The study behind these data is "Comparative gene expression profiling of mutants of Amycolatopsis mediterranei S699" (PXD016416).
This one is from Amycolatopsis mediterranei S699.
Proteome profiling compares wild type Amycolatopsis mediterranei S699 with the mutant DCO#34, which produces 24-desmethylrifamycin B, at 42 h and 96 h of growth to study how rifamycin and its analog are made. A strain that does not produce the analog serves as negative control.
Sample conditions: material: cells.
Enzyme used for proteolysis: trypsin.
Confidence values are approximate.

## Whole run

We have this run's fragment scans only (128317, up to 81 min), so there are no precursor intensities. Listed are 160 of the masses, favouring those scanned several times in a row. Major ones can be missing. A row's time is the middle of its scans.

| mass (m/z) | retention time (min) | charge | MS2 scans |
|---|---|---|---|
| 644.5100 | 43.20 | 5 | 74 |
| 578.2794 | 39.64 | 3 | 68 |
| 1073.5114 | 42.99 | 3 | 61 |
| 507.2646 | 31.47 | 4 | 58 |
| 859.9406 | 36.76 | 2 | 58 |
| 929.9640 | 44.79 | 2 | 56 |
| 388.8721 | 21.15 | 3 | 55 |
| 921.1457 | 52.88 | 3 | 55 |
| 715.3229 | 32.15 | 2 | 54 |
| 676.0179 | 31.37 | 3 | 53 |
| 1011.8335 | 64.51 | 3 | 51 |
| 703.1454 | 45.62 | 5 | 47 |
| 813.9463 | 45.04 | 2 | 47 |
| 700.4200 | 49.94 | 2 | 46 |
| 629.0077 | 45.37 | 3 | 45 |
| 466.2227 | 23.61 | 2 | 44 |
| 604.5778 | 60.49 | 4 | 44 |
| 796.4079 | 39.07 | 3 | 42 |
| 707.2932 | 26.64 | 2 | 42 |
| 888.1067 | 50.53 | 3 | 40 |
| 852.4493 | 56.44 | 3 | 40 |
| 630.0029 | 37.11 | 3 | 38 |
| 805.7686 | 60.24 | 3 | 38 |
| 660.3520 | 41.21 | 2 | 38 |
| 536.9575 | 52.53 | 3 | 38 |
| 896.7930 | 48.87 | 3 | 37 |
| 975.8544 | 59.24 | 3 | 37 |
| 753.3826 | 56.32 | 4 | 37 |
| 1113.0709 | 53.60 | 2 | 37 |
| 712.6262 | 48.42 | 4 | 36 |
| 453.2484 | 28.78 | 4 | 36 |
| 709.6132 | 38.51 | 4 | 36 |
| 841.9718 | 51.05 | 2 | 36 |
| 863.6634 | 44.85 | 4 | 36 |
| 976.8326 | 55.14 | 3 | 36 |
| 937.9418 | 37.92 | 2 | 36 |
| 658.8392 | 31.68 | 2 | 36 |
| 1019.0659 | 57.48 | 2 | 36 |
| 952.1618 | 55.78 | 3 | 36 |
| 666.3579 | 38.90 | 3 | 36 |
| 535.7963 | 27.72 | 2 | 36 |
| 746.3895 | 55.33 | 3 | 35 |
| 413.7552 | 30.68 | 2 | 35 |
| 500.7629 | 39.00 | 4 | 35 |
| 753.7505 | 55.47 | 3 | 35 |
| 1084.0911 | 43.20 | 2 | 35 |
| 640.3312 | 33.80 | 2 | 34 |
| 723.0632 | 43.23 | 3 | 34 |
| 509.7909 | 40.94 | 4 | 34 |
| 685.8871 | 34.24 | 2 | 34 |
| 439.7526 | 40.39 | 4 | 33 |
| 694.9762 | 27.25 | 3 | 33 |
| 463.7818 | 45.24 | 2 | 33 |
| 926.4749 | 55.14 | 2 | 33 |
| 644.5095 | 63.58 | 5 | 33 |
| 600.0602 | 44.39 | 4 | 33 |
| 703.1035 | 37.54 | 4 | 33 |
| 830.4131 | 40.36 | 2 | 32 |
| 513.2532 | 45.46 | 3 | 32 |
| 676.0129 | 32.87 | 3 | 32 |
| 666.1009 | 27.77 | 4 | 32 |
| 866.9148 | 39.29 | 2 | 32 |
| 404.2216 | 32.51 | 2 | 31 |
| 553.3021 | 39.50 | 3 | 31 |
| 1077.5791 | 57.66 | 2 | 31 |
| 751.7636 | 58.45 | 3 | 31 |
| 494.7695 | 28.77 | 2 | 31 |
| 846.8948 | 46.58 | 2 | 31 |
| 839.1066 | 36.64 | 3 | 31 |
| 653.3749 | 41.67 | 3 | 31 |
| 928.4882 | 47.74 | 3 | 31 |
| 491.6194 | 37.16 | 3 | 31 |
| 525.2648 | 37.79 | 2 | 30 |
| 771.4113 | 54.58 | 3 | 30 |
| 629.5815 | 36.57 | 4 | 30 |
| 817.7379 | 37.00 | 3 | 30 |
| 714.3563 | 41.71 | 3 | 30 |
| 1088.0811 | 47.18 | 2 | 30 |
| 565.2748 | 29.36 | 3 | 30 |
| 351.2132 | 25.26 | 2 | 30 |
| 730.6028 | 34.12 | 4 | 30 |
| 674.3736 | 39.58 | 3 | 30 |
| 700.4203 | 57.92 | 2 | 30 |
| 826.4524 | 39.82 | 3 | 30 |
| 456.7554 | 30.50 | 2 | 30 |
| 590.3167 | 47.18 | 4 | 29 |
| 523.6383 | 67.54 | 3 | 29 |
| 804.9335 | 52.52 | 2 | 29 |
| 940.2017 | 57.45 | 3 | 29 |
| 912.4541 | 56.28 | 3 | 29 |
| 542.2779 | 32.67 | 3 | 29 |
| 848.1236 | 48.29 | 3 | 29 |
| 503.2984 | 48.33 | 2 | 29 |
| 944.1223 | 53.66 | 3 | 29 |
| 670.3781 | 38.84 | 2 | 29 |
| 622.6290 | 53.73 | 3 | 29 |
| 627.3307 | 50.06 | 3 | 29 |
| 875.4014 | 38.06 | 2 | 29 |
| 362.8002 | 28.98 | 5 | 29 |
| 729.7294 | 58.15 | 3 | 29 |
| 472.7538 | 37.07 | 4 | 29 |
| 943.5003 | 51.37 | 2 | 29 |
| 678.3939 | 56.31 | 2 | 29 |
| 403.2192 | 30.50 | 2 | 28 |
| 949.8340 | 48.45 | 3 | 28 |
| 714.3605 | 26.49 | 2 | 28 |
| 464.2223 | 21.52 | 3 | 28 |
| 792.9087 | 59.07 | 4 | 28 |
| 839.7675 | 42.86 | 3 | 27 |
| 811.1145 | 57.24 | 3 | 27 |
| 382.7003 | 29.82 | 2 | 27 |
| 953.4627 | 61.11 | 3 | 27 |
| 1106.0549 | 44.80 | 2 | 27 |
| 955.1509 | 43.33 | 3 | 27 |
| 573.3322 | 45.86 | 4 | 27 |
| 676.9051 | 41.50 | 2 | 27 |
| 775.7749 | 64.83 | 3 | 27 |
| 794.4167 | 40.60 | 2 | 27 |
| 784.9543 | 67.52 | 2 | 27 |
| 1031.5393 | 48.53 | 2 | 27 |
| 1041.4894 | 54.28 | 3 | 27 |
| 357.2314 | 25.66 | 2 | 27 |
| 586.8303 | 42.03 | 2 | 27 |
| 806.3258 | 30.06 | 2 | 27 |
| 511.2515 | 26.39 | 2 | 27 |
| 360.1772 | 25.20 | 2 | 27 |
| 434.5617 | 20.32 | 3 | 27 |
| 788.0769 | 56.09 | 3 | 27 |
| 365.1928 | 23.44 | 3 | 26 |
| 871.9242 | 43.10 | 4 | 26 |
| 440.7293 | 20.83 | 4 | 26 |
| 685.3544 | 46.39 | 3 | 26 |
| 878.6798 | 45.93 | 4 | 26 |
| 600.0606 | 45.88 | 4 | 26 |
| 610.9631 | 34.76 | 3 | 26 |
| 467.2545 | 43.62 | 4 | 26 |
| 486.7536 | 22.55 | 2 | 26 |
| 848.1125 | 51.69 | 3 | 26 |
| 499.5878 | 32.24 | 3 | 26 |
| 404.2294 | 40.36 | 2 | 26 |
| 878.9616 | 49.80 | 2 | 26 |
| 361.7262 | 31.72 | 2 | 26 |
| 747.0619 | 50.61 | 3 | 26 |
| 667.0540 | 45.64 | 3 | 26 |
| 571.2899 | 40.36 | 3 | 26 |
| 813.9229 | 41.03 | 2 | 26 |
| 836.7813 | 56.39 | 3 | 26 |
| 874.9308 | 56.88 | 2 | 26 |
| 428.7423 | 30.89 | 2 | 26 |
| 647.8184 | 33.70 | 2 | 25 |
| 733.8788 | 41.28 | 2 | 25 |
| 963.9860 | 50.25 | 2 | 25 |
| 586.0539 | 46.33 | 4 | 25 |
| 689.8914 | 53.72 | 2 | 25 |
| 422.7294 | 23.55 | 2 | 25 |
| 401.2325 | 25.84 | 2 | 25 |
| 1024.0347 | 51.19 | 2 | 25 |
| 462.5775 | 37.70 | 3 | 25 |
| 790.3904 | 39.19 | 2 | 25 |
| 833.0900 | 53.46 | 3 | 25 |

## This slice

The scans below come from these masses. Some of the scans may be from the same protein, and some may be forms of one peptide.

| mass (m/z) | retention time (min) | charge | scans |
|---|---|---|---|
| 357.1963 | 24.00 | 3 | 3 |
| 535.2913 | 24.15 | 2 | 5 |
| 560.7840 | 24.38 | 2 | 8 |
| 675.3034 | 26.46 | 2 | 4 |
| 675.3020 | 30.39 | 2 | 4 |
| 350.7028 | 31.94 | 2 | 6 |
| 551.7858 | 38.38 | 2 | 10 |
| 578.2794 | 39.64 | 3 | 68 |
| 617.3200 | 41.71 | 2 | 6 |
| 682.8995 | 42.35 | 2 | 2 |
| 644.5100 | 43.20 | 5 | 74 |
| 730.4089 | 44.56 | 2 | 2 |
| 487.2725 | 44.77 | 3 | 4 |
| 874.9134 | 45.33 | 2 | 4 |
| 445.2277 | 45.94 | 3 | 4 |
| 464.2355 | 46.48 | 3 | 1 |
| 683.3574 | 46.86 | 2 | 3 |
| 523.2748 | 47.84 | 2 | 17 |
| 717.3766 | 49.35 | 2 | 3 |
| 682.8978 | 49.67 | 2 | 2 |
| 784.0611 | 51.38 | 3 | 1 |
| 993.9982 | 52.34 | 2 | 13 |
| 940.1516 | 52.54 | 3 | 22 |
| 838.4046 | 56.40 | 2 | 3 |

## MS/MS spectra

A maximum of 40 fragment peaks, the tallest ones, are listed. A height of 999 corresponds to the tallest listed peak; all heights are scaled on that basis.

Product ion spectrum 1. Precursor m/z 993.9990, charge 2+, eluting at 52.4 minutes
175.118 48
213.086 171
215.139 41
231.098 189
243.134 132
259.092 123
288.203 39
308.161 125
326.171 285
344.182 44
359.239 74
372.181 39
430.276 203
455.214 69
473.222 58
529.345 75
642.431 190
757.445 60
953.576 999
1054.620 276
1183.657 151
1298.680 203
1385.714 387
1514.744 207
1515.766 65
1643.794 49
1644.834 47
Likeliest peptide: ETIEESDETPVDIVAALR
Estimated probability: 0.99
Protein: Myo-inositol-1-phosphate synthase (RAM_47610, A0A9R0P9B6)
Assignments: 175.118: y1 | 213.086: b2-H2O | 215.139: internal-TI | 231.098: b2 | 243.134: internal-IE | 259.092: internal-EE | 288.203: y2 | 326.171: b3-H2O | 344.182: b3 | 359.239: y3 | 430.276: y4 | 455.214: b4-H2O | 473.222: b4 | 529.345: y5 | 642.431: y6 | 757.445: y7 | 953.576: y9 | 1054.620: y10 | 1183.657: y11 | 1298.680: y12 | 1385.714: y13 | 1514.744: y14 | 1643.794: y15

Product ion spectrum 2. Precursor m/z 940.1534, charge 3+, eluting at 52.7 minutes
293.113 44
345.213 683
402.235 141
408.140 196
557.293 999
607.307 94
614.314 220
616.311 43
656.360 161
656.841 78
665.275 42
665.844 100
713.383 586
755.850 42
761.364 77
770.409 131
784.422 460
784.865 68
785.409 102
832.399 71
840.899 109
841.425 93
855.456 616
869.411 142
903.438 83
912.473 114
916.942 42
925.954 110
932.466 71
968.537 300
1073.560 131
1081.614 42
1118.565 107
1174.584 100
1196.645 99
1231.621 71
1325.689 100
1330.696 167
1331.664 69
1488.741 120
Likeliest peptide: RIKFPHSLGAM[Oxidation]YAGVTGYLGFYPTR
Estimated probability: 0.50
Protein: Carbamoyl transferase (RAM_45490, A0A9R0UE80), if the peptide is right
Assignments: 656.841: y12-H2O 2+ | 665.844: y12 2+ | 1073.560: y9 | 1174.584: y10 | 1330.696: y12 | 1331.664: y24 2+

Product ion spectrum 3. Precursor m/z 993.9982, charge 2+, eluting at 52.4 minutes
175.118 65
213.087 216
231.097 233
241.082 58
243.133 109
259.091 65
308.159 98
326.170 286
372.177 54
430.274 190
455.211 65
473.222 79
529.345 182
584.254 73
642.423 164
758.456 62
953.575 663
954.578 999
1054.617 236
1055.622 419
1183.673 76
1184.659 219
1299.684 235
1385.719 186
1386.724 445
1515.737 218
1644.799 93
The same precursor as scan 1 and at about the same time. The peaks in common include that scan's y1, y4, y5, y6, y9, y10, y11 and y13.
Likeliest peptide: ETIEESDETPVDIVAALR
Estimated probability: 0.99
Protein: Myo-inositol-1-phosphate synthase (RAM_47610, A0A9R0P9B6)
Assignments: 175.118: y1 | 213.087: b2-H2O | 231.097: b2 | 241.082: internal-EE-H2O | 243.133: internal-IE | 259.091: internal-EE | 326.170: b3-H2O | 372.177: internal-IEE | 430.274: y4 | 455.211: b4-H2O | 473.222: b4 | 529.345: y5 | 584.254: b5-H2O | 642.423: y6 | 953.575: y9 | 1054.617: y10 | 1183.673: y11 | 1385.719: y13

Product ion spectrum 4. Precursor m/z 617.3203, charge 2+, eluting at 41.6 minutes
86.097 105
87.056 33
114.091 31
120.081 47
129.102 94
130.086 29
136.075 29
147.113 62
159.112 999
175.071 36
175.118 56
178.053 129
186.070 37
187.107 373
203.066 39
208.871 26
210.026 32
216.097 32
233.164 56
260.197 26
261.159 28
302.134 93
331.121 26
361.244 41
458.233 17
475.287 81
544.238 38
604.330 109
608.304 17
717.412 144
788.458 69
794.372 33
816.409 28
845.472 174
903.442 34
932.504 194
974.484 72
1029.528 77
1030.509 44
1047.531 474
Likeliest peptide: SVDSGALENTLK
Estimated probability: 0.99
Protein: Uncharacterized protein (RAM_03145, A0A9R0NR91)
Assignments: 86.097: L/I immonium | 87.056: N immonium | 129.102: y1-H2O | 130.086: y1-NH3 | 147.113: y1 | 159.112: a2 | 175.071: internal-DS-CO | 187.107: b2 | 203.066: internal-DS | 216.097: internal-NT | 260.197: y2 | 302.134: b3 | 331.121: internal-DSGA | 361.244: y3 | 475.287: y4 | 604.330: y5 | 717.412: y6 | 845.472: y8 | 932.504: y9 | 1029.528: y10-H2O | 1030.509: y10-NH3 | 1047.531: y10

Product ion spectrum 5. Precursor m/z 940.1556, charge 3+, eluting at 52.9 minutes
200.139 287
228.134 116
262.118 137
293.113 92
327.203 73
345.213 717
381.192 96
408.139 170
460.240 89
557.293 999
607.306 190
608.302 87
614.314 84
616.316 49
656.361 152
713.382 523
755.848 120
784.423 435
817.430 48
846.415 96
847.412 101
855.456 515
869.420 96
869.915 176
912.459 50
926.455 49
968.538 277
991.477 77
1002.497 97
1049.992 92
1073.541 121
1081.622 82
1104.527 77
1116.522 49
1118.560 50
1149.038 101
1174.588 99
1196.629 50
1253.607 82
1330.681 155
Likeliest peptide: RIKFPHSLGAM[Oxidation]YAGVTGYLGFYPTR
Estimated probability: 0.60
Protein: Carbamoyl transferase (RAM_45490, A0A9R0UE80), if the peptide is right
Assignments: 847.412: y15-H2O 2+ | 1073.541: y9 | 1174.588: y10 | 1330.681: y12

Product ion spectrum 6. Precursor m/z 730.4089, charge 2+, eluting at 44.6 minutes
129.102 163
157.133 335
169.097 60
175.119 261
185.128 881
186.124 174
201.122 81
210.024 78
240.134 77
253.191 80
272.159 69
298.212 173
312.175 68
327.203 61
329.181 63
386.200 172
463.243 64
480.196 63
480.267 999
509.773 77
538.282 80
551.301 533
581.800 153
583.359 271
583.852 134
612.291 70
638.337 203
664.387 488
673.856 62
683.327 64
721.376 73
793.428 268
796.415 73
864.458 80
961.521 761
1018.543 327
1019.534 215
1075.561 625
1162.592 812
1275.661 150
Likeliest peptide: IALSGGPAELAPAHR
Estimated probability: 0.90
Protein: Uncharacterized protein (RAM_03145, A0A9R0NR91)
Assignments: 157.133: a2 | 169.097: internal-PA | 175.119: y1 | 185.128: b2 | 201.122: internal-LS | 240.134: internal-APA | 272.159: internal-ALS | 298.212: b3 | 312.175: y2 | 329.181: internal-ALSG | 463.243: y4-NH3 | 480.267: y4 | 509.773: y10 2+ | 538.282: y11 2+ | 551.301: y5 | 581.800: y12 2+ | 638.337: y13 2+ | 664.387: y6 | 673.856: y14 2+ | 793.428: y7 | 796.415: b9 | 864.458: y8 | 961.521: y9 | 1018.543: y10 | 1075.561: y11 | 1162.592: y12 | 1275.661: y13

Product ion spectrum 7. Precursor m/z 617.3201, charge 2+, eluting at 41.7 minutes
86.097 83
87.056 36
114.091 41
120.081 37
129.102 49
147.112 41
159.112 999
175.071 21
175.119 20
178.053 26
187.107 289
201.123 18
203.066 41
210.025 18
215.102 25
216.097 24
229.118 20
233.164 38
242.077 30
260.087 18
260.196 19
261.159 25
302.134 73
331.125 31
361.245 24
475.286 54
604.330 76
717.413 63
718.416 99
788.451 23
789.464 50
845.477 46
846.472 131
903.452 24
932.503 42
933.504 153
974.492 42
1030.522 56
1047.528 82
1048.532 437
The same precursor as scan 4 and at about the same time. Shared peaks include that scan's y2, y3, y4, y5, y6, y8, y9 and y10.
Likeliest peptide: SVDSGALENTLK
Estimated probability: 0.99
Protein: Uncharacterized protein (RAM_03145, A0A9R0NR91)
Assignments: 86.097: L/I immonium | 87.056: N immonium | 129.102: y1-H2O | 147.112: y1 | 159.112: a2 | 175.071: internal-DS-CO | 187.107: b2 | 203.066: internal-DS | 215.102: internal-VD | 216.097: internal-NT | 242.077: internal-DSG-H2O | 260.087: internal-DSG | 260.196: y2 | 302.134: b3 | 331.125: internal-DSGA | 361.245: y3 | 475.286: y4 | 604.330: y5 | 717.413: y6 | 788.451: y7 | 845.477: y8 | 932.503: y9 | 1047.528: y10

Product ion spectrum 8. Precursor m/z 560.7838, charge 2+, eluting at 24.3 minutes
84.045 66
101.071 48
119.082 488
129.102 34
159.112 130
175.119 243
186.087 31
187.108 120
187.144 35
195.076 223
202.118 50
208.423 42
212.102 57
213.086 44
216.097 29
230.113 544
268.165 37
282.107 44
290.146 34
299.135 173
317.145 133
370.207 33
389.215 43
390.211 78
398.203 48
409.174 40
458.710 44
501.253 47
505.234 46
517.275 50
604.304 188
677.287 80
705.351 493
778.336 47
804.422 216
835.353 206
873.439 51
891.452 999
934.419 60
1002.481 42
Likeliest peptide: TQSVTSQVDR
Estimated probability: 0.99
Protein: Myo-inositol-1-phosphate synthase (RAM_47610, A0A9R0P9B6)
Assignments: 84.045: Q-NH3 immonium | 101.071: Q immonium | 175.119: y1 | 202.118: a2 | 212.102: b2-H2O | 213.086: b2-NH3 | 216.097: internal-QS | 230.113: b2 | 290.146: y2 | 299.135: b3-H2O | 317.145: b3 | 389.215: y3 | 398.203: b4-H2O | 501.253: y9-H2O 2+ | 517.275: y4 | 705.351: y6 | 804.422: y7 | 873.439: y8-H2O | 891.452: y8 | 1002.481: y9-NH3
Probable second peptide in the scan: VSVGTGDDGTGR (2+), giving 187.108: b2 | 390.211: y4 | 505.234: y5 | 677.287: y7 | 778.336: y8 | 835.353: y9 | 934.419: y10

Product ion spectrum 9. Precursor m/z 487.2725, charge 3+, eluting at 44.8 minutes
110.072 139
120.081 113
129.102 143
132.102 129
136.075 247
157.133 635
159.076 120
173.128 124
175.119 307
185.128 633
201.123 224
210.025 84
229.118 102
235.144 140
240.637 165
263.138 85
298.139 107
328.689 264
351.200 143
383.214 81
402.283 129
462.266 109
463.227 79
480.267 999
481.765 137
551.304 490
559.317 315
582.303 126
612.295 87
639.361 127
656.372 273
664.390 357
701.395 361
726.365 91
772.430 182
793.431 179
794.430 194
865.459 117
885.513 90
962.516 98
Same neutral mass as scan 6, in a different charge state and at about the same time. Recurring here: scan 6's b2, y1, y4, y5, y6 and y7.
Likeliest peptide: IALSGGPAELAPAHR
Estimated probability: 0.99
Protein: Uncharacterized protein (RAM_03145, A0A9R0NR91)
Assignments: 110.072: H immonium | 157.133: a2 | 173.128: internal-LS-CO | 175.119: y1 | 185.128: b2 | 201.123: internal-LS | 240.637: y4 2+ | 298.139: internal-PAE | 383.214: y3 | 480.267: y4 | 551.304: y5 | 664.390: y6 | 793.431: y7

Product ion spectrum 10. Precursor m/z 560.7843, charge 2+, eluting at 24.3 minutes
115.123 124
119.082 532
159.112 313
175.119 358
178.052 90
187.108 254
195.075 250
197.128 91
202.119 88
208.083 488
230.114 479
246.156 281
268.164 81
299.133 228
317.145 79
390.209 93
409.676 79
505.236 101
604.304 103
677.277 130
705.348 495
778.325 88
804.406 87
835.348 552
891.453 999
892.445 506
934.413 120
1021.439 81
The same precursor as scan 8 and at about the same time. The peaks in common include that scan's b2, b3, y1, y6 and y8.
Likeliest peptide: TQSVTSQVDR
Estimated probability: 0.99
Protein: Myo-inositol-1-phosphate synthase (RAM_47610, A0A9R0P9B6)
Assignments: 159.112: internal-SV-CO | 175.119: y1 | 187.108: internal-SV | 202.119: a2 | 230.114: b2 | 299.133: b3-H2O | 317.145: b3 | 705.348: y6 | 891.453: y8

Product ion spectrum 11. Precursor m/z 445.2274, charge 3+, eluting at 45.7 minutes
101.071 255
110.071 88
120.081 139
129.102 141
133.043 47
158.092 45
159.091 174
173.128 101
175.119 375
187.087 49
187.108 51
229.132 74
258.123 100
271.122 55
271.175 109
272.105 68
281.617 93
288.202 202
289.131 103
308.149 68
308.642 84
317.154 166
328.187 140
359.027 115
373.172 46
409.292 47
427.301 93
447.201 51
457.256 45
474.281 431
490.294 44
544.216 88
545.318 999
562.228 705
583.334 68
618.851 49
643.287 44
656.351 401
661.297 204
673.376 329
Likeliest peptide: C[Carbamidomethyl]KGTDVQAWIR
Estimated probability: 0.98
Protein: Lysozyme C (LYZ, P00698, Gallus gallus), a common contaminant
Assignments: 101.071: Q immonium | 133.043: a1 | 158.092: y1-NH3 | 159.091: W immonium | 175.119: y1 | 229.132: y3-NH3 2+ | 258.123: internal-AW | 271.122: b2-H2O | 271.175: y2-NH3 | 272.105: b2-NH3 | 281.617: b5 2+ | 288.202: y2 | 289.131: b2 | 373.172: internal-GTDV | 447.201: b4 | 457.256: y3-NH3 | 474.281: y3 | 544.216: b5-H2O | 545.318: y4 | 562.228: b5 | 643.287: b6-H2O | 656.351: y5-NH3 | 661.297: b6 | 673.376: y5

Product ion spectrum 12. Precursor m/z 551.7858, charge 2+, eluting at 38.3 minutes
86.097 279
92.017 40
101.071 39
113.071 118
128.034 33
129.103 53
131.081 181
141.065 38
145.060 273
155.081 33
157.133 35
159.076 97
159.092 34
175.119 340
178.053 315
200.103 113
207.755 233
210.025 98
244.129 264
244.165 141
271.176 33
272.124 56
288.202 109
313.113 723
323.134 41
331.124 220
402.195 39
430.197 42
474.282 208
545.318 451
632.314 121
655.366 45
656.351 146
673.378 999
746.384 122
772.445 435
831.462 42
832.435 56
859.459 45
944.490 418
Compared with scan 11, this peptide measures about 231.10 Da lighter. Recurring here: that scan's y1, y2, y3, y4 and y5. Moved by the same mass: that scan's b5 to 331.124 (b3 here), b6 to 430.197 (b4 here).
Likeliest peptide: GTD[Carbamidomethyl]VQAWIR
Estimated probability: 0.90
Protein: Lysozyme C (LYZ, P00698, Gallus gallus), a common contaminant
Assignments: 86.097: L/I immonium | 101.071: Q immonium | 131.081: a2 | 141.065: b2-H2O | 159.076: b2 | 159.092: W immonium | 175.119: y1 | 200.103: internal-QA | 244.129: internal-D[Carbamidomethyl]V-CO | 271.176: y2-NH3 | 272.124: internal-D[Carbamidomethyl]V | 288.202: y2 | 313.113: b3-H2O | 331.124: b3 | 402.195: a4 | 430.197: b4 | 474.282: y3 | 545.318: y4 | 656.351: y5-NH3 | 673.378: y5 | 772.445: y6 | 944.490: y7

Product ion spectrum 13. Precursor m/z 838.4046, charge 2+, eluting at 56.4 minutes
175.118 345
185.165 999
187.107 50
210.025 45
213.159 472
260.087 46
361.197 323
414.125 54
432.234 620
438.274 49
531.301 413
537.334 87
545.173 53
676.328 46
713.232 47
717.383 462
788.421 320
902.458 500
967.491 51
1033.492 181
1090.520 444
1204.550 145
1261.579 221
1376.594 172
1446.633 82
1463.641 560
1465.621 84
Likeliest peptide: IVSDGNGMNAWVAWR
Estimated probability: 0.99
Protein: Lysozyme C (LYZ, P00698, Gallus gallus), a common contaminant
Assignments: 175.118: y1 | 185.165: a2 | 187.107: internal-VS | 213.159: b2 | 260.087: internal-SDG | 361.197: y2 | 432.234: y3 | 531.301: y4 | 717.383: y5 | 788.421: y6 | 902.458: y7 | 1033.492: y8 | 1090.520: y9 | 1261.579: y11 | 1463.641: y13

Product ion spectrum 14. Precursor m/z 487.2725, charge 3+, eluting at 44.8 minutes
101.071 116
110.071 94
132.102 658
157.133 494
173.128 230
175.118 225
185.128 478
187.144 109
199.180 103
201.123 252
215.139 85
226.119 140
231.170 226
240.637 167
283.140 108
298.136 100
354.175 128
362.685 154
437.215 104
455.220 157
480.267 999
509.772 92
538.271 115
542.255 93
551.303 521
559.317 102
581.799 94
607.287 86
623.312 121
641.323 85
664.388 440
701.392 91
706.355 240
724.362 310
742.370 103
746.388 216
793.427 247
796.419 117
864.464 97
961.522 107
The same precursor as scan 9 and at about the same time. Recurring here: scan 9's b2, y1, y4, y4 2+, y5, y6 and y7.
Likeliest peptide: IALSGGPAELAPAHR
Estimated probability: 0.99
Protein: Uncharacterized protein (RAM_03145, A0A9R0NR91)
Assignments: 110.071: H immonium | 157.133: a2 | 173.128: internal-LS-CO | 175.118: y1 | 185.128: b2 | 201.123: internal-LS | 226.119: internal-GPA | 240.637: y4 2+ | 283.140: internal-GGPA | 480.267: y4 | 509.772: y10 2+ | 551.303: y5 | 581.799: y12 2+ | 664.388: y6 | 793.427: y7 | 796.419: b9 | 864.464: y8 | 961.522: y9

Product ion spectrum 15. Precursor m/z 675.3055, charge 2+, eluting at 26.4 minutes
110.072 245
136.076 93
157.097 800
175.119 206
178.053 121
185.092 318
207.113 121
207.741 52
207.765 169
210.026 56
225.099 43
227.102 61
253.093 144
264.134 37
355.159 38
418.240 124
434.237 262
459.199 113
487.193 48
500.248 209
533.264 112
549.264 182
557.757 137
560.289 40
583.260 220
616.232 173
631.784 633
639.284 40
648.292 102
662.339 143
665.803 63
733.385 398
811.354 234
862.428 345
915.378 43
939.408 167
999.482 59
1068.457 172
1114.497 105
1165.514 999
Likeliest peptide: SPPEQYDDATAR
Estimated probability: 0.99
Protein: Myo-inositol-1-phosphate synthase (RAM_47610, A0A9R0P9B6)
Assignments: 136.076: Y immonium | 157.097: a2 | 175.119: y1 | 185.092: b2 | 227.102: internal-PE | 264.134: b3-H2O | 355.159: internal-PEQ | 418.240: y4 | 533.264: y5 | 583.260: y10 2+ | 631.784: y11 2+ | 648.292: y6 | 811.354: y7 | 939.408: y8 | 1068.457: y9 | 1165.514: y10
Probable second peptide in the scan: AYDHEAIDTSAR (2+), giving 434.237: y4 | 487.193: b4 | 549.264: y5 | 616.232: b5 | 733.385: y7 | 862.428: y8 | 915.378: b8 | 999.482: y9

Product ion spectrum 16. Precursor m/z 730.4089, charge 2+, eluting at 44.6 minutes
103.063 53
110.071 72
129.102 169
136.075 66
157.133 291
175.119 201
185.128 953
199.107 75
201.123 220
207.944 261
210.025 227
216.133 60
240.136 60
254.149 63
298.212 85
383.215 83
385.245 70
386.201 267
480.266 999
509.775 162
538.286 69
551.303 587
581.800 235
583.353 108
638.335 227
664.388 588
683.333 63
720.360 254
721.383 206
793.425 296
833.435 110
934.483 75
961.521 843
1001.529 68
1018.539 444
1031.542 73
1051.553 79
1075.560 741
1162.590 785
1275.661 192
The same precursor as scan 6 and at about the same time. Recurring here: scan 6's y10, y10 2+, y11, y11 2+, y12, y12 2+, y13 and y13 2+.
Likeliest peptide: IALSGGPAELAPAHR
Estimated probability: 0.90
Protein: Uncharacterized protein (RAM_03145, A0A9R0NR91)
Assignments: 110.071: H immonium | 157.133: a2 | 175.119: y1 | 185.128: b2 | 201.123: internal-LS | 240.136: internal-APA | 298.212: b3 | 383.215: y3 | 385.245: b4 | 480.266: y4 | 509.775: y10 2+ | 538.286: y11 2+ | 551.303: y5 | 581.800: y12 2+ | 638.335: y13 2+ | 664.388: y6 | 793.425: y7 | 961.521: y9 | 1018.539: y10 | 1075.560: y11 | 1162.590: y12 | 1275.661: y13

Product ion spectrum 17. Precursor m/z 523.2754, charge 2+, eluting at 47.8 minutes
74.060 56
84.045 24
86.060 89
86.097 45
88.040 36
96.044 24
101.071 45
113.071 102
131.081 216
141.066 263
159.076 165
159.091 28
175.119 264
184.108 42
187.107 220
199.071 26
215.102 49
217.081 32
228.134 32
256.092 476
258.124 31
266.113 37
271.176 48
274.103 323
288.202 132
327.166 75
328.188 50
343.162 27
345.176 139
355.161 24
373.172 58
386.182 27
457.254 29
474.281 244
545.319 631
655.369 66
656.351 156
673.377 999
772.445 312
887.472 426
Relative to scan 12, the neutral mass is about 57.02 Da lighter. Recurring here: scan 12's b2, y1, y2, y3, y4, y5 and y6. Moved by the same mass: scan 12's b3 to 274.103, b4 to 373.172, y7 to 887.472.
Likeliest peptide: GTDVQAWIR
Estimated probability: 0.99
Protein: Lysozyme C (LYZ, P00698, Gallus gallus), a common contaminant
Assignments: 74.060: T immonium | 84.045: Q-NH3 immonium | 86.097: L/I immonium | 88.040: D immonium | 101.071: Q immonium | 131.081: a2 | 141.066: b2-H2O | 159.076: b2 | 159.091: W immonium | 175.119: y1 | 187.107: internal-DV-CO | 199.071: internal-TD-H2O | 215.102: internal-DV | 217.081: internal-TD | 228.134: internal-VQ | 256.092: b3-H2O | 258.124: internal-AW | 271.176: y2-NH3 | 274.103: b3 | 288.202: y2 | 343.162: internal-DVQ | 345.176: a4 | 355.161: b4-H2O | 373.172: b4 | 386.182: internal-QAW | 457.254: y3-NH3 | 474.281: y3 | 545.319: y4 | 656.351: y5-NH3 | 673.377: y5 | 772.445: y6 | 887.472: y7

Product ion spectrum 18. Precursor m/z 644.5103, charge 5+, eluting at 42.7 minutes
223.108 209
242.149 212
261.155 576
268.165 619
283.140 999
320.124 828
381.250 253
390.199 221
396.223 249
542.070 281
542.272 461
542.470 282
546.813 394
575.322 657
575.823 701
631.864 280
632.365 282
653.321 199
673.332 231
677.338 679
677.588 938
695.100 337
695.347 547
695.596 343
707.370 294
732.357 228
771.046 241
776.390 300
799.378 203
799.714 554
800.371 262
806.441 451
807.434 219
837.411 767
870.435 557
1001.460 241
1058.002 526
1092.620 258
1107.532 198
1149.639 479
Likeliest peptide: unidentified

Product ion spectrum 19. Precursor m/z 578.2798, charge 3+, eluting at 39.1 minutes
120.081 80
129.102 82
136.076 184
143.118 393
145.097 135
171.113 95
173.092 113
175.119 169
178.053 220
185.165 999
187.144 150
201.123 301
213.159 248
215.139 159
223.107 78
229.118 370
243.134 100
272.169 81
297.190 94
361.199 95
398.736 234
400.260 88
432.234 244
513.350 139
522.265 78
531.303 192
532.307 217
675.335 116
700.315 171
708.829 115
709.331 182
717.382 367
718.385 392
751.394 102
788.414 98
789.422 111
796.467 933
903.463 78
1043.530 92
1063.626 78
Likeliest peptide: [Carbamidomethyl]-IVSDGNGMNAWVAWR
Estimated probability: 0.30
Alternative assignments: IVSD[Carbamidomethyl]GNGMNAWVAWR 0.30; IVSDGNGM[Carbamidomethyl]NAWVAWR 0.05
The fragments leave the site open.
Protein: Lysozyme C (LYZ, P00698, Gallus gallus), a common contaminant, if the peptide is right
Assignments for the first candidate: 143.118: a1 | 171.113: b1 | 175.119: y1 | 361.199: y2 | 432.234: y3 | 531.303: y4 | 717.382: y5 | 788.414: y6

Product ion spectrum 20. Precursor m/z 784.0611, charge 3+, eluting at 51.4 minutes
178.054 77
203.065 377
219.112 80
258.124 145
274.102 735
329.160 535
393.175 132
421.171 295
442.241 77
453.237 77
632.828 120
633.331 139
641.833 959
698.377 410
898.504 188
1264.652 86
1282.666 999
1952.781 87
Likeliest peptide: unassigned

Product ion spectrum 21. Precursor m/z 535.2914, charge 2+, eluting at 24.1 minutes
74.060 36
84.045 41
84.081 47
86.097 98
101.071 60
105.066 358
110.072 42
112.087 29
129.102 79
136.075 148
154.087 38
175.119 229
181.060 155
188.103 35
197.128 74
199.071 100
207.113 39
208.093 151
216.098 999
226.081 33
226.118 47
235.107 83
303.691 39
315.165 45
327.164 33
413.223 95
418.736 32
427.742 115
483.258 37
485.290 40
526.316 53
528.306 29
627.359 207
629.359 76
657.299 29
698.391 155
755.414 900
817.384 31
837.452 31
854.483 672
Likeliest peptide: SQVGATITHR
Estimated probability: 0.99
Protein: Myo-inositol-1-phosphate synthase (RAM_47610, A0A9R0P9B6)
Assignments: 74.060: T immonium | 84.045: Q-NH3 immonium | 86.097: L/I immonium | 101.071: Q immonium | 110.072: H immonium | 112.087: R-NH3 immonium | 175.119: y1 | 188.103: a2 | 199.071: b2-NH3 | 216.098: b2 | 315.165: b3 | 413.223: y3 | 418.736: y8-H2O 2+ | 427.742: y8 2+ | 483.258: y9-NH3 2+ | 526.316: y4 | 627.359: y5 | 698.391: y6 | 755.414: y7 | 837.452: y8-NH3 | 854.483: y8

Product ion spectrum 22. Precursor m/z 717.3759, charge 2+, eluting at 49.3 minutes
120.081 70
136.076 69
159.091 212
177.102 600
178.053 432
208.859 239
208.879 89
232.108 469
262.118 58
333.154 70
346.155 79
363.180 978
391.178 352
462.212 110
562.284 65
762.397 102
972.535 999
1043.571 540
Likeliest peptide: GRM[Oxidation]TDQIAALVDK
Estimated probability: 0.60
Protein: Glycosyl transferase (RAM_38035, A0A9R0UCI1), if the peptide is right
Assignments: 462.212: b4 | 972.535: y9

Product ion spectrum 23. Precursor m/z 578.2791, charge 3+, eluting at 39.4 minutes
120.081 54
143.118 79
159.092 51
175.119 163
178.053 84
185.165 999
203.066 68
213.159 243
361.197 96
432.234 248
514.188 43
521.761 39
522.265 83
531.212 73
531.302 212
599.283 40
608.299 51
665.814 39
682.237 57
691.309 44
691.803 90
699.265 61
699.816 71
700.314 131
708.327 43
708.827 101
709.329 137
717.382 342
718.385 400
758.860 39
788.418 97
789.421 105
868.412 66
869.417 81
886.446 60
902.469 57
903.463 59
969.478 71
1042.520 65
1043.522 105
Likeliest peptide: IVSD[Carbamidomethyl]GNGMNAWVAWR
Estimated probability: 0.45
Alternative assignments: IVSDGNGM[Carbamidomethyl]NAWVAWR 0.10; [Carbamidomethyl]-IVSDGNGMNAWVAWR 0.05
The fragments leave the site open.
Protein: Lysozyme C (LYZ, P00698, Gallus gallus), a common contaminant, if the peptide is right
Assignments for the first candidate: 159.092: W immonium | 175.119: y1 | 185.165: a2 | 213.159: b2 | 361.197: y2 | 432.234: y3 | 531.302: y4 | 717.382: y5 | 788.418: y6 | 902.469: y7

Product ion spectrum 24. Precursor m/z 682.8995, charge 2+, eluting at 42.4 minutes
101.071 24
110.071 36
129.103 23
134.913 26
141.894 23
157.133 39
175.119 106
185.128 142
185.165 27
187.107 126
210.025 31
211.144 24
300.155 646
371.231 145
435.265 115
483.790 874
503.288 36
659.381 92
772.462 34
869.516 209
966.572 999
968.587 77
Likeliest peptide: IADVPPLGVTVQR
Estimated probability: 0.99
Protein: Myo-inositol-1-phosphate synthase (RAM_47610, A0A9R0P9B6)
Assignments: 101.071: Q immonium | 157.133: a2 | 175.119: y1 | 185.128: b2 | 211.144: internal-PL | 300.155: b3 | 371.231: internal-LGVT | 435.265: y8 2+ | 483.790: y9 2+ | 503.288: y4 | 659.381: y6 | 772.462: y7 | 869.516: y8 | 966.572: y9

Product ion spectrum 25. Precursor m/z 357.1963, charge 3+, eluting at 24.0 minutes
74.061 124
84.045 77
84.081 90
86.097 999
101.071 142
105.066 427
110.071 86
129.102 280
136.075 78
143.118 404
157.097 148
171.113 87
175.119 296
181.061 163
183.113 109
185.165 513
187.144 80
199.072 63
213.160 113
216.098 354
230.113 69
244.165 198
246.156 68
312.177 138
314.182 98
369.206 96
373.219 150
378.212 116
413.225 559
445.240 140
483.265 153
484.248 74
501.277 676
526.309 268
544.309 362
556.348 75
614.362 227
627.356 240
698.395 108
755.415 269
Same neutral mass as scan 21, at another charge and at about the same time. Recurring here: scan 21's b2, y1, y3, y4, y5, y6 and y7.
Likeliest peptide: SQVGATITHR
Estimated probability: 0.99
Protein: Myo-inositol-1-phosphate synthase (RAM_47610, A0A9R0P9B6)
Assignments: 74.061: T immonium | 84.045: Q-NH3 immonium | 86.097: L/I immonium | 101.071: Q immonium | 110.071: H immonium | 129.102: internal-VG-CO | 157.097: internal-VG | 175.119: y1 | 199.072: b2-NH3 | 216.098: b2 | 230.113: internal-GAT | 312.177: y2 | 314.182: y5 2+ | 369.206: y7-H2O 2+ | 378.212: y7 2+ | 413.225: y3 | 483.265: y9-NH3 2+ | 526.309: y4 | 627.356: y5 | 698.395: y6 | 755.415: y7

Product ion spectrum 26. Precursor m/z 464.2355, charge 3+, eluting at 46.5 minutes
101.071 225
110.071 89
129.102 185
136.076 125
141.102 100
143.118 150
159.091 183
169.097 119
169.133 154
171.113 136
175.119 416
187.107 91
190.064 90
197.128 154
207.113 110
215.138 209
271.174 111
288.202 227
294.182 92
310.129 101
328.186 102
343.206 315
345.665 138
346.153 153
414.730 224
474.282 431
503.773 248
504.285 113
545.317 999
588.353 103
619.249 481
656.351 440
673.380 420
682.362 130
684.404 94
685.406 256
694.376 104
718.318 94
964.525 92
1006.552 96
Likeliest peptide: C[Carbamidomethyl]KGTD[Carbamidomethyl]VQAWIR
Estimated probability: 0.35
Alternative assignments: [Carbamidomethyl]-C[Carbamidomethyl]KGTDVQAWIR 0.30
The fragments leave the site open.
Protein: Lysozyme C (LYZ, P00698, Gallus gallus), a common contaminant, if the peptide is right
Assignments for the first candidate: 101.071: Q immonium | 159.091: W immonium | 175.119: y1 | 271.174: y2-NH3 | 288.202: y2 | 310.129: b5 2+ | 346.153: b3 | 474.282: y3 | 545.317: y4 | 619.249: b5 | 656.351: y5-NH3 | 673.380: y5 | 718.318: b6

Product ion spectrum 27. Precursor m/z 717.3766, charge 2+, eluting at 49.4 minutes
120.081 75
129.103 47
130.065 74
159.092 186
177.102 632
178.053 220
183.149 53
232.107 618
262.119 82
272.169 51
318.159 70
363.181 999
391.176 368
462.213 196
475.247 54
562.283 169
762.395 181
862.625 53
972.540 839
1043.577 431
Likeliest peptide: GRM[Oxidation]TDQIAALVDK
Estimated probability: 0.60
Protein: Glycosyl transferase (RAM_38035, A0A9R0UCI1), if the peptide is right
Assignments: 129.103: y1-H2O | 462.213: b4 | 972.540: y9

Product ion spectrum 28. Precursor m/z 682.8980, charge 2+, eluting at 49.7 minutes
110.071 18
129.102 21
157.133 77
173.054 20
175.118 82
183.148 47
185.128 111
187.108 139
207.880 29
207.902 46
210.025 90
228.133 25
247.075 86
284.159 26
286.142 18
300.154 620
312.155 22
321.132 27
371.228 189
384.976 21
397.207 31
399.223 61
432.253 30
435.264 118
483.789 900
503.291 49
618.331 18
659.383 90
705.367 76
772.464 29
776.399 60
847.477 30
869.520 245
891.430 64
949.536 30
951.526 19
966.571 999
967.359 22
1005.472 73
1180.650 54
The same precursor as scan 24, but 7 min later. Recurring here: scan 24's y1, y4, y6, y7, y8, y8 2+, y9 and y9 2+.
Likeliest peptide: IADVPPLGVTVQR
Estimated probability: 0.99
Protein: Myo-inositol-1-phosphate synthase (RAM_47610, A0A9R0P9B6)
Assignments: 157.133: a2 | 175.118: y1 | 185.128: b2 | 228.133: internal-VQ | 300.154: b3 | 312.155: internal-DVP | 371.228: a4 | 399.223: b4 | 435.264: y8 2+ | 483.789: y9 2+ | 503.291: y4 | 659.383: y6 | 772.464: y7 | 869.520: y8 | 949.536: y9-NH3 | 966.571: y9

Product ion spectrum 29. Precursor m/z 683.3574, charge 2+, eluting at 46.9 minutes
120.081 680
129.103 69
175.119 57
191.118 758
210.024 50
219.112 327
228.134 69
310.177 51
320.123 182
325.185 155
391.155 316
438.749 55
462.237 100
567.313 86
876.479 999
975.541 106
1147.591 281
Likeliest peptide: AFGDVPLNLEYK
Estimated probability: 0.90
Protein: Myo-inositol-1-phosphate synthase (RAM_47610, A0A9R0P9B6)
Assignments: 120.081: F immonium | 129.103: y1-H2O | 191.118: a2 | 219.112: b2 | 228.134: internal-LN | 310.177: y2 | 320.123: internal-FGD | 325.185: internal-PLN | 391.155: b4 | 438.749: y7 2+ | 567.313: internal-PLNLE | 876.479: y7 | 975.541: y8 | 1147.591: y10

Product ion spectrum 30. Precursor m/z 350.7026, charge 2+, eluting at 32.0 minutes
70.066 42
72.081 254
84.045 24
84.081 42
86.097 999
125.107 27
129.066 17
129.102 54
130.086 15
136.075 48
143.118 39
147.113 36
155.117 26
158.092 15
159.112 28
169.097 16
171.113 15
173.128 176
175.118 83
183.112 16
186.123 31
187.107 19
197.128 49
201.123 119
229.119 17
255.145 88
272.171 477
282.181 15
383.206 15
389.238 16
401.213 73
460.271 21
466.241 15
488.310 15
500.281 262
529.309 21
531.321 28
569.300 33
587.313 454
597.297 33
Likeliest peptide: unknown

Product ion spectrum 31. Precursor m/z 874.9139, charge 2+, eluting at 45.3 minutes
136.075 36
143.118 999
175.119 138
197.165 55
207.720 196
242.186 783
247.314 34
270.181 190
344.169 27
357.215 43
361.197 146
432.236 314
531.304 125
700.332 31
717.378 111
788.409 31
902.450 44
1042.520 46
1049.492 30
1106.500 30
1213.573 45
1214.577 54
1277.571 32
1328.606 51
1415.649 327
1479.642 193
Compared with scan 13, the neutral mass is about 73.02 Da heavier. The peaks in common include that scan's y1, y2, y3, y4, y5, y6 and y7. Moved by the same mass: that scan's y8 to 1106.500 (y9 here).
Likeliest peptide: [Carbamidomethyl]-IVSDGNGM[Oxidation]NAWVAWR
Estimated probability: 0.70
Protein: Lysozyme C (LYZ, P00698, Gallus gallus), a common contaminant, if the peptide is right
Assignments: 143.118: a1 | 175.119: y1 | 242.186: a2 | 270.181: b2 | 344.169: y2-NH3 | 357.215: b3 | 361.197: y2 | 432.236: y3 | 531.304: y4 | 700.332: b7 | 717.378: y5 | 788.409: y6 | 902.450: y7 | 1042.520: y9-CH4SO | 1049.492: y8 | 1106.500: y9 | 1277.571: y11 | 1328.606: y12-CH4SO | 1415.649: y13-CH4SO | 1479.642: y13

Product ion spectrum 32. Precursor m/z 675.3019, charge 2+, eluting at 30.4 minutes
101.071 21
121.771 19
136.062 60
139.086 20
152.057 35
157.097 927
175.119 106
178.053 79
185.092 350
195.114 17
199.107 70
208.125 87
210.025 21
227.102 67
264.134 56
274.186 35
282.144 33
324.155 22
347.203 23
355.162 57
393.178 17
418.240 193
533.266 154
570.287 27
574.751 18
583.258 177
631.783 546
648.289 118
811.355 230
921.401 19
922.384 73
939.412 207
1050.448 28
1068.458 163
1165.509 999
The same precursor as scan 15, but 4 min later. Recurring here: that scan's y5, y6, y7, y8, y9, y10, y10 2+ and y11 2+.
Likeliest peptide: SPPEQYDDATAR
Estimated probability: 0.99
Protein: Myo-inositol-1-phosphate synthase (RAM_47610, A0A9R0P9B6)
Assignments: 101.071: Q immonium | 157.097: a2 | 175.119: y1 | 185.092: b2 | 195.114: internal-PP | 199.107: internal-PE-CO | 227.102: internal-PE | 264.134: b3-H2O | 282.144: b3 | 324.155: internal-PPE | 347.203: y3 | 355.162: internal-PEQ | 393.178: b4-H2O | 418.240: y4 | 533.266: y5 | 574.751: y10-NH3 2+ | 583.258: y10 2+ | 631.783: y11 2+ | 648.289: y6 | 811.355: y7 | 921.401: y8-H2O | 922.384: y8-NH3 | 939.412: y8 | 1050.448: y9-H2O | 1068.458: y9 | 1165.509: y10

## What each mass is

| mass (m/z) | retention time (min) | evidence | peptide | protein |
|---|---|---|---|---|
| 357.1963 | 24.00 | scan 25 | SQVGATITHR | Myo-inositol-1-phosphate synthase (A0A9R0P9B6) |
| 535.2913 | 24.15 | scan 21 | SQVGATITHR | Myo-inositol-1-phosphate synthase (A0A9R0P9B6) |
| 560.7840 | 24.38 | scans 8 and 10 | TQSVTSQVDR | Myo-inositol-1-phosphate synthase (A0A9R0P9B6) |
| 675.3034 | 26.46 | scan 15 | SPPEQYDDATAR | Myo-inositol-1-phosphate synthase (A0A9R0P9B6) |
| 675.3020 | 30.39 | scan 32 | SPPEQYDDATAR | Myo-inositol-1-phosphate synthase (A0A9R0P9B6) |
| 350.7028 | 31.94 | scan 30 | unassigned | - |
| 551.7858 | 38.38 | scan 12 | GTD[Carbamidomethyl]VQAWIR | LYZ of Gallus gallus, a contaminant |
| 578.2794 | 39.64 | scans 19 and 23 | IVSD[Carbamidomethyl]GNGMNAWVAWR (only a guess) | LYZ of Gallus gallus, a contaminant, if the peptide is right |
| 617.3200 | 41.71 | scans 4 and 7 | SVDSGALENTLK | Uncharacterized protein (A0A9R0NR91) |
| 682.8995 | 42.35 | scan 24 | IADVPPLGVTVQR | Myo-inositol-1-phosphate synthase (A0A9R0P9B6) |
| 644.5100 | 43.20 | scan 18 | unassigned | - |
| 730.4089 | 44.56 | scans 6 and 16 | IALSGGPAELAPAHR | Uncharacterized protein (A0A9R0NR91) |
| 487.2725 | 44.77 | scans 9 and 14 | IALSGGPAELAPAHR | Uncharacterized protein (A0A9R0NR91) |
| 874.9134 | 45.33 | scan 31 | [Carbamidomethyl]-IVSDGNGM[Oxidation]NAWVAWR (uncertain) | LYZ of Gallus gallus, a contaminant, if the peptide is right |
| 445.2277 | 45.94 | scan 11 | C[Carbamidomethyl]KGTDVQAWIR | LYZ of Gallus gallus, a contaminant |
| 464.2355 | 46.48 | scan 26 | C[Carbamidomethyl]KGTD[Carbamidomethyl]VQAWIR (only a guess) | LYZ of Gallus gallus, a contaminant, if the peptide is right |
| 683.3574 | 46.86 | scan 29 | AFGDVPLNLEYK | Myo-inositol-1-phosphate synthase (A0A9R0P9B6) |
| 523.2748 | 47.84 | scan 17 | GTDVQAWIR | LYZ of Gallus gallus, a contaminant |
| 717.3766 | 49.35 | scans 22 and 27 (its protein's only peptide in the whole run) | GRM[Oxidation]TDQIAALVDK (uncertain) | Glycosyl transferase (A0A9R0UCI1), if the peptide is right (rests on one peptide) |
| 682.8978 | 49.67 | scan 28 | IADVPPLGVTVQR | Myo-inositol-1-phosphate synthase (A0A9R0P9B6) |
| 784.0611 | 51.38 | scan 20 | unassigned | - |
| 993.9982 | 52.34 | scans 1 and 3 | ETIEESDETPVDIVAALR | Myo-inositol-1-phosphate synthase (A0A9R0P9B6) |
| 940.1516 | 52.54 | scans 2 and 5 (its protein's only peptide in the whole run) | RIKFPHSLGAM[Oxidation]YAGVTGYLGFYPTR (uncertain) | Carbamoyl transferase (A0A9R0UE80), if the peptide is right (rests on one peptide) |
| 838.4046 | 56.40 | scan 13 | IVSDGNGMNAWVAWR | LYZ of Gallus gallus, a contaminant |

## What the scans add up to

- Scans 1, 3, 8, 10, 15, 21, 24, 25, 28, 29 and 32: 6 peptides of Myo-inositol-1-phosphate synthase (RAM_47610, A0A9R0P9B6). These scans cover residues 84-96, 109-126, 191-200, 244-253, 285-296 and 338-349 of its 362 residues.
- Scans 4, 6, 7, 9, 14 and 16: 2 peptides of Uncharacterized protein (RAM_03145, A0A9R0NR91). These scans cover residues 3-29 of its 66 residues.
- Scans 11, 12, 13 and 17: 3 peptides of Lysozyme C (LYZ, P00698, Gallus gallus), a common contaminant. These scans cover residues 116-130 and 133-143 of its 147 residues. Scans 19, 23, 26 and 31 may belong here too.